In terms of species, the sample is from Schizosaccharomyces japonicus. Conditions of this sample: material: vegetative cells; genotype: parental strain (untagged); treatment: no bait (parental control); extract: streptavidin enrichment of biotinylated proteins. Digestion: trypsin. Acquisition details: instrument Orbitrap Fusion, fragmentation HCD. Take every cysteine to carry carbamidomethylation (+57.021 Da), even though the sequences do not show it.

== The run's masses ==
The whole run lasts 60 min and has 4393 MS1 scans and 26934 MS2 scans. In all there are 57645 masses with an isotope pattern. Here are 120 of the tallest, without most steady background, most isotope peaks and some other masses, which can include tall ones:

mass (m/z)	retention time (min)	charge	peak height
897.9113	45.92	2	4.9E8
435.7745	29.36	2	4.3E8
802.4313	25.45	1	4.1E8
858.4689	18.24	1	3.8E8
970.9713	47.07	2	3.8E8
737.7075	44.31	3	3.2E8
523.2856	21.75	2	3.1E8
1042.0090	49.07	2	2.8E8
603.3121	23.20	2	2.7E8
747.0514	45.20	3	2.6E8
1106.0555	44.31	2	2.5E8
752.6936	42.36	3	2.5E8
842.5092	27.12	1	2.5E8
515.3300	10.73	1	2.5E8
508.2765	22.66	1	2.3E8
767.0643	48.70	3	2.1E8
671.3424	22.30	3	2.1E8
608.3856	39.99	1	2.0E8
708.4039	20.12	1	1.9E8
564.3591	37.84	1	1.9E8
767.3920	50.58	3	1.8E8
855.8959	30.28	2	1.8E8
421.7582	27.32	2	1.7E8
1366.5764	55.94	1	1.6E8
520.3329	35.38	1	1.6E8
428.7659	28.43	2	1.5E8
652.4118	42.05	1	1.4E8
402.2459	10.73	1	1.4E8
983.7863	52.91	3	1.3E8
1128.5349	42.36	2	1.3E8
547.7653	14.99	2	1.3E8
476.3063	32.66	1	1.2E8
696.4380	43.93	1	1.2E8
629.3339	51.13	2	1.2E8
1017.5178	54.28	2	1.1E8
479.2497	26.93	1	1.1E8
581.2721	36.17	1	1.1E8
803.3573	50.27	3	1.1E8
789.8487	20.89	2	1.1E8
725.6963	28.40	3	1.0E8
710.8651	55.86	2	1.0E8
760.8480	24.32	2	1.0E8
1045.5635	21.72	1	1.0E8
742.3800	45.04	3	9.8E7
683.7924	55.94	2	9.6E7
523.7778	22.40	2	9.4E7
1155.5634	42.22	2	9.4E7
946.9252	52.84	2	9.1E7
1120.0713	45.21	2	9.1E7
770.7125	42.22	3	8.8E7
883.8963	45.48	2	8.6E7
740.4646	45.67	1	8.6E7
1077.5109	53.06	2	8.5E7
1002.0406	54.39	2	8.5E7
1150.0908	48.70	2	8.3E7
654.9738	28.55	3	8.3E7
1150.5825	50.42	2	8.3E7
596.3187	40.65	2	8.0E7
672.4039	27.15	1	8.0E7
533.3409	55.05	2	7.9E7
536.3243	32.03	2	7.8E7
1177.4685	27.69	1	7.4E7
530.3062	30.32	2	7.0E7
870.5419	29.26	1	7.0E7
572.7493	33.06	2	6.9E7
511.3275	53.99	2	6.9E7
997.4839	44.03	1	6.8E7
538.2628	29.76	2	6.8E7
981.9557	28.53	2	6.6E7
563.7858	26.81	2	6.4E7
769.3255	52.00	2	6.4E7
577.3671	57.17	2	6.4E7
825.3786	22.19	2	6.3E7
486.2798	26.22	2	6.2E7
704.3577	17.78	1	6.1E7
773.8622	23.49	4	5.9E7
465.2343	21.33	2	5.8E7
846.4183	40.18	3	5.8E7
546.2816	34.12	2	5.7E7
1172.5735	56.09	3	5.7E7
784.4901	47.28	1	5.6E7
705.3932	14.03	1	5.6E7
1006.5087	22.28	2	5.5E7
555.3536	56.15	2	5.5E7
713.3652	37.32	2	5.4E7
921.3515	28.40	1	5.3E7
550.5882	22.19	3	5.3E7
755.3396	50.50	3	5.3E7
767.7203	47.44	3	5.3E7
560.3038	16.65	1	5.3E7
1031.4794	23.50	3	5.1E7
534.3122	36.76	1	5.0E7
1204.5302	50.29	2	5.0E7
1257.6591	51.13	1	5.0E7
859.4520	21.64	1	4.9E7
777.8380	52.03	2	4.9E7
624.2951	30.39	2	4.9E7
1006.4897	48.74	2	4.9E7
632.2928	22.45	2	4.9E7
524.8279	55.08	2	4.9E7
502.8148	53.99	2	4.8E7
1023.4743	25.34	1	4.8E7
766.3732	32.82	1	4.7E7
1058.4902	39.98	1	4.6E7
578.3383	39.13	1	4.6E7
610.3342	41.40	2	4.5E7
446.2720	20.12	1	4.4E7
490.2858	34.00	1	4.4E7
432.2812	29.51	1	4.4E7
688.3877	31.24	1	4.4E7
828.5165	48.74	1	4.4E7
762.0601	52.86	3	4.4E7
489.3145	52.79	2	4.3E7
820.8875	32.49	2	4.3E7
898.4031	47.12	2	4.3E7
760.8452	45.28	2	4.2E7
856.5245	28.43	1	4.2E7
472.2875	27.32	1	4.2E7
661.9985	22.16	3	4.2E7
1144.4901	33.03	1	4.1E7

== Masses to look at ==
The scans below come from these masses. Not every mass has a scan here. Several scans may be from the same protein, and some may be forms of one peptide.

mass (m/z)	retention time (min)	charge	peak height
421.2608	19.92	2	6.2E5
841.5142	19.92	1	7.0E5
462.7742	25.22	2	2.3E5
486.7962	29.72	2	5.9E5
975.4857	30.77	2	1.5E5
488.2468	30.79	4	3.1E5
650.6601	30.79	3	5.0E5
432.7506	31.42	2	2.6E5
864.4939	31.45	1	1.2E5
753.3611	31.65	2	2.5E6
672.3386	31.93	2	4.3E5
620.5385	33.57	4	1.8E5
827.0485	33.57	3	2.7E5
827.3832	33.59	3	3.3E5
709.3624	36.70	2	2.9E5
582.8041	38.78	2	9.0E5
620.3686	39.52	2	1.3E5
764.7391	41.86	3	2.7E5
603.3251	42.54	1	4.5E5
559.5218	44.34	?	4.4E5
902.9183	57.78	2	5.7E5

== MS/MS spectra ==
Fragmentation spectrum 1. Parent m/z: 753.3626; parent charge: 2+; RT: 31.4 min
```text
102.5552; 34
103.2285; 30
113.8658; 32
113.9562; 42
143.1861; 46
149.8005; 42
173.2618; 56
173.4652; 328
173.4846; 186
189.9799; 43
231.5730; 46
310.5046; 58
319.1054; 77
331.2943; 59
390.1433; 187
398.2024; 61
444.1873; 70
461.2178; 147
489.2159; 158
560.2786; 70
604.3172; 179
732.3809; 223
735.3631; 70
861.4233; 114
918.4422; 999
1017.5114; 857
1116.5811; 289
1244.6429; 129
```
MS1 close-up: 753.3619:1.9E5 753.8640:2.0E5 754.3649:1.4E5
What each peak is: 604.3172 is y6 | 732.3809 is y7 | 861.4233 is y8 | 918.4422 is y9 | 1017.5114 is y10 | 1116.5811 is y11 | 1244.6429 is y13 | 319.1054 is b3 | 390.1433 is b4 | 489.2159 is b5 | 461.2178 is a5
Likeliest peptide: CTGAVVGEQPFGGAR
Match confidence: 99%

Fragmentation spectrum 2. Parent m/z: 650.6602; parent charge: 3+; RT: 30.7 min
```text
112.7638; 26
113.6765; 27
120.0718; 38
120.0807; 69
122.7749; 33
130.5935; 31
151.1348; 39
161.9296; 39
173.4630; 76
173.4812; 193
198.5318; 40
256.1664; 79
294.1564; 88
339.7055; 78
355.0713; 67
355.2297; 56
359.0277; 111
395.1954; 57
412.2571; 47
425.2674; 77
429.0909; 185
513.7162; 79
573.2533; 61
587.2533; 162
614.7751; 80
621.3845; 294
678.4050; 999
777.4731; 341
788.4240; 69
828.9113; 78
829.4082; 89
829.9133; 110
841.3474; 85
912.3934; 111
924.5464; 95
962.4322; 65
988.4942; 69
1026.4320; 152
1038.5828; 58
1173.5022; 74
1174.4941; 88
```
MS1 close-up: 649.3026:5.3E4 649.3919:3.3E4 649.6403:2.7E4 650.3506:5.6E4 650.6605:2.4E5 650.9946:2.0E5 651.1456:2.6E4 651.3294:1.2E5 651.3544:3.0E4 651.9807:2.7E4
What each peak is: 425.2674 is y3 | 621.3845 is y5 | 678.4050 is y6 | 339.7055 is y6^2+ | 777.4731 is y7 | 924.5464 is y8 | 1038.5828 is y9 | 828.9113 is y15^2+ | 294.1564 is b3 | 841.3474 is b8 | 912.3934 is b9 | 1026.4320 is b10 | 513.7162 is b10^2+ | 1173.5022 is b11 | 587.2533 is b11^2+ | 962.4322 is b10-64 | 120.0807 is immonium F | 829.4082 is y15^2+ M+1 | 829.9133 is y15^2+ M+2
Likeliest peptide: VGHPTSDM[Oxidation]ANFVGPVIHR
Match confidence: 90%

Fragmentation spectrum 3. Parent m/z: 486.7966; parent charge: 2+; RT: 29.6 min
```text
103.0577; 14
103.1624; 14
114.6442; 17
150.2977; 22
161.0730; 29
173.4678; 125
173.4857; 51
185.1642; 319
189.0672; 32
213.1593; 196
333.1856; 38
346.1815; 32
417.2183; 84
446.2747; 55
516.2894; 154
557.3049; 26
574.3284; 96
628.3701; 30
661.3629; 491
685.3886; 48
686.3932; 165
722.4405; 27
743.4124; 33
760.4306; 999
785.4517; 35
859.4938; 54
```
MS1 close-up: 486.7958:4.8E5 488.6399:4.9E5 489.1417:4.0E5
What each peak is: 333.1856 is y3 | 446.2747 is y4 | 574.3284 is y5 | 661.3629 is y6 | 760.4306 is y7 | 859.4938 is y8 | 213.1593 is b2 | 557.3049 is y5-17 | 743.4124 is y7-17 | 185.1642 is a2
Likeliest peptide: LVVSQLSAR
Match confidence: 99%

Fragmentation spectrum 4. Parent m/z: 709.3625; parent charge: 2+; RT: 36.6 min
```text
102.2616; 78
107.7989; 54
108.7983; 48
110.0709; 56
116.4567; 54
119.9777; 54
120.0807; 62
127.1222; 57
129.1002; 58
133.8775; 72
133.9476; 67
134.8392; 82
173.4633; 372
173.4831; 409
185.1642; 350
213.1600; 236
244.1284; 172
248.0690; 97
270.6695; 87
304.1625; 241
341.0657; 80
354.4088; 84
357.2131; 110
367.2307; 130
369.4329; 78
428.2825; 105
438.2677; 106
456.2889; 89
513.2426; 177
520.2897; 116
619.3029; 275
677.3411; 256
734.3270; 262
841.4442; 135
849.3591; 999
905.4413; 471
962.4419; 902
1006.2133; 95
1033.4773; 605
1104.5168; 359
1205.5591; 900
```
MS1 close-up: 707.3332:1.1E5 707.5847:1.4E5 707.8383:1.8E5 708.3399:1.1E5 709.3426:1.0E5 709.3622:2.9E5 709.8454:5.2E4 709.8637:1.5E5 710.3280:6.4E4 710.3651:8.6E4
What each peak is: 304.1625 is y2 | 619.3029 is y5 | 734.3270 is y6 | 849.3591 is y7 | 962.4419 is y8 | 1033.4773 is y9 | 1104.5168 is y10 | 1205.5591 is y11 | 213.1600 is b2 | 456.2889 is b5 | 367.2307 is b4-18 | 438.2677 is b5-18 | 185.1642 is a2 | 244.1284 is int(TAA) | 357.2131 is int(TAAI)
Likeliest peptide: IVTAAIDDSLDER
Match confidence: 99%

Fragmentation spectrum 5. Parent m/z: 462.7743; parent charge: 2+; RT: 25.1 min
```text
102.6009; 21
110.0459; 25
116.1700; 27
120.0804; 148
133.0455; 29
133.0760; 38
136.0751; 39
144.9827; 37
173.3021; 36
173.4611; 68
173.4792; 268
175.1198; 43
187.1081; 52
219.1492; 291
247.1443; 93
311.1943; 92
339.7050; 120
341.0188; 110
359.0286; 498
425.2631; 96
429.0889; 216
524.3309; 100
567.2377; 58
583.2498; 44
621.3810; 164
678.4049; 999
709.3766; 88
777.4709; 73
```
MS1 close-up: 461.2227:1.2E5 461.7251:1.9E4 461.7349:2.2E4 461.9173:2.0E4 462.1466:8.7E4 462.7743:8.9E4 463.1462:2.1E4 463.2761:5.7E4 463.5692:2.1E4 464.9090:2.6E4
Compared with scan 2, the neutral mass is about 1025.42 Da lighter. The peaks in common include that scan's y3, y5, y6, y6^2+ and y7.
What each peak is: 175.1198 is y1 | 425.2631 is y3 | 524.3309 is y4 | 621.3810 is y5 | 311.1943 is y5^2+ | 678.4049 is y6 | 339.7050 is y6^2+ | 777.4709 is y7 | 247.1443 is b2 | 219.1492 is a2 | 120.0804 is immonium F
Likeliest peptide: FVGPVIHR
Match confidence: 99%

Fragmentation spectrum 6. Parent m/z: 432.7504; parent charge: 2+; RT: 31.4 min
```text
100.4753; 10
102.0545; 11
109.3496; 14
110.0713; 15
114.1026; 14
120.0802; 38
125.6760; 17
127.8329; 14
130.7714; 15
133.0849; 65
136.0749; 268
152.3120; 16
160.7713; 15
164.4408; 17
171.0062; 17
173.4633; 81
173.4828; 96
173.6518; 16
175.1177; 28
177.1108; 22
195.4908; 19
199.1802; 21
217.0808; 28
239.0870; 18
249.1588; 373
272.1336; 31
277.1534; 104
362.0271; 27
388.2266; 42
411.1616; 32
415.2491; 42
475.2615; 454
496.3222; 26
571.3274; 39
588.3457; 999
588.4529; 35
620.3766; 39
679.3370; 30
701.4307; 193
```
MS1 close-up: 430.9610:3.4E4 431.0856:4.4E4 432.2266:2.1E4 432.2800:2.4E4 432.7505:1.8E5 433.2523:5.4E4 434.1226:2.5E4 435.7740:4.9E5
What each peak is: 175.1177 is y1 | 388.2266 is y3 | 475.2615 is y4 | 588.3457 is y5 | 701.4307 is y6 | 277.1534 is b2 | 272.1336 is y2-17 | 571.3274 is y5-17 | 249.1588 is a2 | 136.0749 is immonium Y
Likeliest peptide: YLISVNR
Match confidence: 99%

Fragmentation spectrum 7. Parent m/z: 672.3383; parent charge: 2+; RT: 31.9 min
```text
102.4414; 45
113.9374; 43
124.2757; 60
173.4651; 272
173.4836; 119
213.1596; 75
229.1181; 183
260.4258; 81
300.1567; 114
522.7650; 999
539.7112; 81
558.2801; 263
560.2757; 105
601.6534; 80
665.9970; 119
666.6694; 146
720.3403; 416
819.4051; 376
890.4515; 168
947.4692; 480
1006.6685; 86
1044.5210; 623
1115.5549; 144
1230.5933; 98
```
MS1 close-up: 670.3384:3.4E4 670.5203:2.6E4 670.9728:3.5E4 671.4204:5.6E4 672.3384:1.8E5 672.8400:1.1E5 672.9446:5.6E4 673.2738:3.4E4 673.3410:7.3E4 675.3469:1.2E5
What each peak is: 720.3403 is y6 | 819.4051 is y7 | 890.4515 is y8 | 947.4692 is y9 | 1044.5210 is y10 | 522.7650 is y10^2+ | 1115.5549 is y11 | 558.2801 is y11^2+ | 1230.5933 is y12 | 229.1181 is b2 | 300.1567 is b3
Likeliest peptide: IDAPGAVSEDELK
Match confidence: 99%

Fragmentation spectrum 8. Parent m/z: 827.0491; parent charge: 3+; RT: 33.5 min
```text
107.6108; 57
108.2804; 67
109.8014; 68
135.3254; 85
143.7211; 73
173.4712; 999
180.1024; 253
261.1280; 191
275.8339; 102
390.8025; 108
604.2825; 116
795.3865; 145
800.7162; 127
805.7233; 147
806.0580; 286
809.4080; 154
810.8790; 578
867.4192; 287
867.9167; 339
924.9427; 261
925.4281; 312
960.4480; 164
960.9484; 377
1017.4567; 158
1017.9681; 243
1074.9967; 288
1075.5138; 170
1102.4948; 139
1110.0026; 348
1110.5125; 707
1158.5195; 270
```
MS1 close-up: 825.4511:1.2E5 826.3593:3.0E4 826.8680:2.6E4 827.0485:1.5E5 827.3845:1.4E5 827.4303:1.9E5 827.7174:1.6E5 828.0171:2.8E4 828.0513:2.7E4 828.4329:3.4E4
What each peak is: 604.2825 is y4 | 1158.5195 is y9 | 810.8790 is y13^2+ | 867.4192 is y14^2+ | 924.9427 is y15^2+ | 960.4480 is y16^2+ | 1017.4567 is y17^2+ | 1110.0026 is y19^2+ | 261.1280 is b2 | 867.9167 is y14^2+ M+1 | 1110.5125 is y19^2+ M+1
Likeliest peptide: IM[Oxidation]ANNADLPIDHPDVQDEYHR
Match confidence: 90%

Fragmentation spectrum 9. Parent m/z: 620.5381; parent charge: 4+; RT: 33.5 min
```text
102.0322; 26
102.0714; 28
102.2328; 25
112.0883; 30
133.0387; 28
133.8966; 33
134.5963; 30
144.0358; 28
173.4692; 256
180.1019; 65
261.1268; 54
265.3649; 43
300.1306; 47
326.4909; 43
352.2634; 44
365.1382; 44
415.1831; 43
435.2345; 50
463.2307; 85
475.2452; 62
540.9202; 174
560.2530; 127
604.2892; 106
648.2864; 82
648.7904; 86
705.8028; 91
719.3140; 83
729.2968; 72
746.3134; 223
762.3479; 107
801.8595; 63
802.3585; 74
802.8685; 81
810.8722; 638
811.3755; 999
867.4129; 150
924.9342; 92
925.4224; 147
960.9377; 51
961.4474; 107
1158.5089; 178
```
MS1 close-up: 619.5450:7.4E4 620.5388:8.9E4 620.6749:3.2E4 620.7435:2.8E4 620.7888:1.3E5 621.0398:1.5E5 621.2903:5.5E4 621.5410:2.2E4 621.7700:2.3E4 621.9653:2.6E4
Same neutral mass as scan 8, at another charge and at about the same time. The peaks in common include scan 8's b2, y4, y9, y13^2+, y14^2+ and y15^2+.
What each peak is: 475.2452 is y3 | 604.2892 is y4 | 719.3140 is y5 | 1158.5089 is y9 | 648.2864 is y10^2+ | 705.8028 is y11^2+ | 762.3479 is y12^2+ | 810.8722 is y13^2+ | 540.9202 is y13^3+ | 867.4129 is y14^2+ | 924.9342 is y15^2+ | 261.1268 is b2 | 560.2530 is b5 | 746.3134 is b7 | 415.1831 is y6-18^2+ | 801.8595 is y13-18^2+ | 802.3585 is y13-17^2+ | 729.2968 is b7-17 | 300.1306 is int(ANN) | 463.2307 is int(PIDH) | 112.0883 is immonium R-17 | 648.7904 is y10^2+ M+1 | 811.3755 is y13^2+ M+1
Likeliest peptide: IM[Oxidation]ANNADLPIDHPDVQDEYHR
Match confidence: 99%

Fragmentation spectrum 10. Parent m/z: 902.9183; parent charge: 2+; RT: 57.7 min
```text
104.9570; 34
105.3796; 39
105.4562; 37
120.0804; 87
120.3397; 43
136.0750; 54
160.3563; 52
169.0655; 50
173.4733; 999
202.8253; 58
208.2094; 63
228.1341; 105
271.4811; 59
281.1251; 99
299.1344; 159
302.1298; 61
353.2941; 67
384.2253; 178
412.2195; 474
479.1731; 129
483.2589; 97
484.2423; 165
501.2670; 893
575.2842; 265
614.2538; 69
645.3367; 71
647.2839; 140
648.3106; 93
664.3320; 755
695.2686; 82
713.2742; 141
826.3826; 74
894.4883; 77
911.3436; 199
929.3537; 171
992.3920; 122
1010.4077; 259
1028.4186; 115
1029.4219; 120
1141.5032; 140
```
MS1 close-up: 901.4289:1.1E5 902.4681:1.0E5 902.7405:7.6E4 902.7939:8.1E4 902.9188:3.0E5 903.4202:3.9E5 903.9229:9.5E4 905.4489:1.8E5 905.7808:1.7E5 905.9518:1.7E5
What each peak is: 501.2670 is y5 | 664.3320 is y6 | 479.1731 is b4 | 713.2742 is b6 | 929.3537 is b8 | 1028.4186 is b9 | 1141.5032 is b10 | 483.2589 is y5-18 | 484.2423 is y5-17 | 695.2686 is b6-18 | 911.3436 is b8-18 | 1010.4077 is b9-18 | 228.1341 is int(NL) | 281.1251 is int(PSN-18) | 299.1344 is int(PSN) | 412.2195 is int(PSNL) | 120.0804 is immonium F | 136.0750 is immonium Y | 1029.4219 is b9 M+1
Likeliest peptide: DTFDYADTVIYPSNLA
Match confidence: 90%

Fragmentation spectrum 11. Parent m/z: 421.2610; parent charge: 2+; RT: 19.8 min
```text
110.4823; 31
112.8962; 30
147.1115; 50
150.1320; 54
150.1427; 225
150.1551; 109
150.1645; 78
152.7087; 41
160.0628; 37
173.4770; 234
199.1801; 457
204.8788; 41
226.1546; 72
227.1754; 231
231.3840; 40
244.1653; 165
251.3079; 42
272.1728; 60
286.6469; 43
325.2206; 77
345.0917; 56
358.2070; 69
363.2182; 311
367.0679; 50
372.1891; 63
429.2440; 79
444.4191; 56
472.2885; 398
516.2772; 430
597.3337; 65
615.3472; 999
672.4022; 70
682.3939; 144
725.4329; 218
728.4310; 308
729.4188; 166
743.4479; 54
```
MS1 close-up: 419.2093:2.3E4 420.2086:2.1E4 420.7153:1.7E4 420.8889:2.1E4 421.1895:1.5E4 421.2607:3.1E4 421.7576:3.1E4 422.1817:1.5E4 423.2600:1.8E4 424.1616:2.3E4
What each peak is: 147.1115 is y1 | 244.1653 is y2 | 358.2070 is y3 | 429.2440 is y4 | 516.2772 is y5 | 615.3472 is y6 | 728.4310 is y7 | 227.1754 is b2 | 226.1546 is y2-18 | 597.3337 is y6-18 | 199.1801 is a2 | 372.1891 is int(VSAN)
Likeliest peptide: ILVSANPK
Match confidence: 99%

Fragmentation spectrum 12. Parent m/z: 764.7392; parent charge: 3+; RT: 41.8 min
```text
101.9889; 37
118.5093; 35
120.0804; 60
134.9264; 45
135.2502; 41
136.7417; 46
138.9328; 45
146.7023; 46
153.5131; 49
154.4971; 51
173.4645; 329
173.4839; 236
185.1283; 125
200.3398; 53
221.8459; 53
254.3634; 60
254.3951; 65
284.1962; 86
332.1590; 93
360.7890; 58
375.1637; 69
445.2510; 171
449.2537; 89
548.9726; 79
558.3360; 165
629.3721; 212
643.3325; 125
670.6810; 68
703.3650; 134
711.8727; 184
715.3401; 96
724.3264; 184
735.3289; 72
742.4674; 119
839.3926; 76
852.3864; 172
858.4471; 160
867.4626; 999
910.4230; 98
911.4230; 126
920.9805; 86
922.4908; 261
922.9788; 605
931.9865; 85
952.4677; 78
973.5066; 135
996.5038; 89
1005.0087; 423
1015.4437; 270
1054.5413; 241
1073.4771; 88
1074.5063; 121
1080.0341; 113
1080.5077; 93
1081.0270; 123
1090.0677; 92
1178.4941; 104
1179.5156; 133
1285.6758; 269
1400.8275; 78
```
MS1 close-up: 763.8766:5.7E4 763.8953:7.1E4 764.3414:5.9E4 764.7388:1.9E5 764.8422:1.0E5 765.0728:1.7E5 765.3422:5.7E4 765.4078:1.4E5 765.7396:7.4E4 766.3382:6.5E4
What each peak is: 445.2510 is y4 | 558.3360 is y5 | 629.3721 is y6 | 1285.6758 is y12 | 711.8727 is y13^2+ | 867.4626 is y16^2+ | 1005.0087 is y18^2+ | 1054.5413 is y19^2+ | 703.3650 is y19^3+ | 1090.0677 is y20^2+ | 185.1283 is b2 | 284.1962 is b3 | 922.4908 is y17-18^2+ | 922.9788 is y17-17^2+ | 996.5038 is y18-17^2+ | 449.2537 is int(PTLH)
Likeliest peptide: LAVM[Oxidation]QPTLHPTSEELAIGNVR
Match confidence: 99%

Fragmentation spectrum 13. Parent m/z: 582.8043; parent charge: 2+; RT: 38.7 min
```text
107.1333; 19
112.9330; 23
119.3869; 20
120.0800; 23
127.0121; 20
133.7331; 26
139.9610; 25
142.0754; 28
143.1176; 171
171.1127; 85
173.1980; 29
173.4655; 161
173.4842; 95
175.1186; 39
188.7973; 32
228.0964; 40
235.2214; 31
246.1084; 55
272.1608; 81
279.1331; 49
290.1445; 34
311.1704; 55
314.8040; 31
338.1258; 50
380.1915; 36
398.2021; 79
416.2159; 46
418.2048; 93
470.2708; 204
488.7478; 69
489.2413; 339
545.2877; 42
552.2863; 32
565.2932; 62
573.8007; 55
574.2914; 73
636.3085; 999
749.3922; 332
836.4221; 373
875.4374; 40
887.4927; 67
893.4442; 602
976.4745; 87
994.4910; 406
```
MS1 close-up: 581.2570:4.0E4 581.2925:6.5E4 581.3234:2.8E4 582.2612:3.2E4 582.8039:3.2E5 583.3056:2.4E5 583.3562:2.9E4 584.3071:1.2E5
What each peak is: 175.1186 is y1 | 290.1445 is y2 | 418.2048 is y3 | 489.2413 is y4 | 636.3085 is y5 | 749.3922 is y6 | 836.4221 is y7 | 893.4442 is y8 | 994.4910 is y9 | 171.1127 is b2 | 272.1608 is b3 | 416.2159 is b5 | 875.4374 is y8-18 | 976.4745 is y9-18 | 488.7478 is y9-18^2+ | 545.2877 is y10-18^2+ | 311.1704 is b4-18 | 398.2021 is b5-18 | 143.1176 is a2 | 573.8007 is p-18^2+ | 574.2914 is p-17^2+ | 228.0964 is int(TGS-18) | 246.1084 is int(TGS) | 120.0800 is immonium F
Likeliest peptide: GLTGSIFAQDR
Match confidence: 99%

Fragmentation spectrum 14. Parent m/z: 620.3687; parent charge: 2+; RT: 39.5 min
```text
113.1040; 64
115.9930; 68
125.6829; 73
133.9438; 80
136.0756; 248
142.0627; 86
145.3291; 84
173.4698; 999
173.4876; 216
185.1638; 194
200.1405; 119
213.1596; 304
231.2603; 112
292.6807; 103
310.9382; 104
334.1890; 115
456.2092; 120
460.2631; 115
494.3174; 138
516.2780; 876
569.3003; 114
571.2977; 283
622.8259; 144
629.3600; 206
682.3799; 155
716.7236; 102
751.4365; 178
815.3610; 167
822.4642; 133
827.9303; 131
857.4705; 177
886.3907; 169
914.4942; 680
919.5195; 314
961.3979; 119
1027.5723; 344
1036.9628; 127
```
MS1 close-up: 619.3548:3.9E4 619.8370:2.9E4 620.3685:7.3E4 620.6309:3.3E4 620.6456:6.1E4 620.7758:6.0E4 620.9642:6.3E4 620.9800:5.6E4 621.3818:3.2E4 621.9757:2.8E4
What each peak is: 516.2780 is y5 | 629.3600 is y6 | 857.4705 is y8 | 914.4942 is y9 | 1027.5723 is y10 | 213.1596 is b2 | 185.1638 is a2
Likeliest peptide: VLIGEVIPQSGK
Match confidence: 90%

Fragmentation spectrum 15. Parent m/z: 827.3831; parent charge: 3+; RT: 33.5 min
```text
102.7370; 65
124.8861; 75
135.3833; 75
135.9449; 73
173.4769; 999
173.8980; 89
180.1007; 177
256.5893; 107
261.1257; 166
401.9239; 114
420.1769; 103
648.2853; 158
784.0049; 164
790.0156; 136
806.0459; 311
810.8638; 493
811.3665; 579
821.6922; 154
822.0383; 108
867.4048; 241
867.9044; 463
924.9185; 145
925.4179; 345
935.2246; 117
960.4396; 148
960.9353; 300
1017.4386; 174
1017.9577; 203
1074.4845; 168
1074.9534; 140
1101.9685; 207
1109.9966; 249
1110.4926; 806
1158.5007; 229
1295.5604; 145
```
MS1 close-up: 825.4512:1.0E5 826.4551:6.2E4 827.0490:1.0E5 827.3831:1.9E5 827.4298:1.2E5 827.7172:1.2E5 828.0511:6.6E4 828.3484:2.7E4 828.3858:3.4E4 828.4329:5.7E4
What each peak is: 1158.5007 is y9 | 1295.5604 is y10 | 648.2853 is y10^2+ | 810.8638 is y13^2+ | 867.4048 is y14^2+ | 924.9185 is y15^2+ | 960.4396 is y16^2+ | 1074.4845 is y18^2+ | 1109.9966 is y19^2+ | 261.1257 is b2 | 811.3665 is y13^2+ M+1 | 867.9044 is y14^2+ M+1 | 925.4179 is y15^2+ M+1 | 960.9353 is y16^2+ M+1 | 1110.4926 is y19^2+ M+1
Likeliest peptide: IM[Oxidation]ANNADLPIDHPDVQDEYHR via the M+1 peak
Match confidence: 90%

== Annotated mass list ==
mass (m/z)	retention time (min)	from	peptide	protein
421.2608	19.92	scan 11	ILVSANPK	put2
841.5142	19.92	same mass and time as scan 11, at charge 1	ILVSANPK	put2
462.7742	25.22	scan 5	FVGPVIHR	put2
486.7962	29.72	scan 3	LVVSQLSAR	put2
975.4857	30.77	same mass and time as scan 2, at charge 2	VGHPTSDM[Oxidation]ANFVGPVIHR	put2
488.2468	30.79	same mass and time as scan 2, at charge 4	VGHPTSDM[Oxidation]ANFVGPVIHR	put2
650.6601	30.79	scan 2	VGHPTSDM[Oxidation]ANFVGPVIHR	put2
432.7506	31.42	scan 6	YLISVNR	ght2
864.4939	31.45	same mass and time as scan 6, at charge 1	YLISVNR	ght2
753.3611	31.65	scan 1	CTGAVVGEQPFGGAR	put2
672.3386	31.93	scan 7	IDAPGAVSEDELK	sar1
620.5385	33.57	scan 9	IM[Oxidation]ANNADLPIDHPDVQDEYHR	ght2
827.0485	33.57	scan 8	IM[Oxidation]ANNADLPIDHPDVQDEYHR	ght2
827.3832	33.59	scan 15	IM[Oxidation]ANNADLPIDHPDVQDEYHR via the M+1 peak	ght2
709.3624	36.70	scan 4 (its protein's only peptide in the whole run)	IVTAAIDDSLDER	uracil phosphoribosyltransferase (B6K6L9) (rests on one peptide)
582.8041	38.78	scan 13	GLTGSIFAQDR	put2
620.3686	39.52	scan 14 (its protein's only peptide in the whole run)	VLIGEVIPQSGK	elf1 (rests on one peptide)
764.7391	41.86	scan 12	LAVM[Oxidation]QPTLHPTSEELAIGNVR	sar1
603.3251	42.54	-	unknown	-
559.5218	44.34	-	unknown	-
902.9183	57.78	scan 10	DTFDYADTVIYPSNLA	put2

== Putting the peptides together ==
- Scans 1, 2, 3, 5, 10, 11 and 13: 7 peptides of Multifunctional fusion protein (put2, B6K1X2). These scans cover residues 362-379, 418-425, 462-481, 495-509 and 534-549 of its 549 residues.
- Scans 6, 8, 9 and 15: 2 peptides of Hexose transporter Ght2 (ght2, B6JUT2). These scans cover residues 205-211 and 218-238 of its 524 residues.
- Scans 7 and 12: 2 peptides of Small COPII coat GTPase SAR1 (sar1, B6JWY1). These scans cover residues 45-65 and 131-143 of its 190 residues.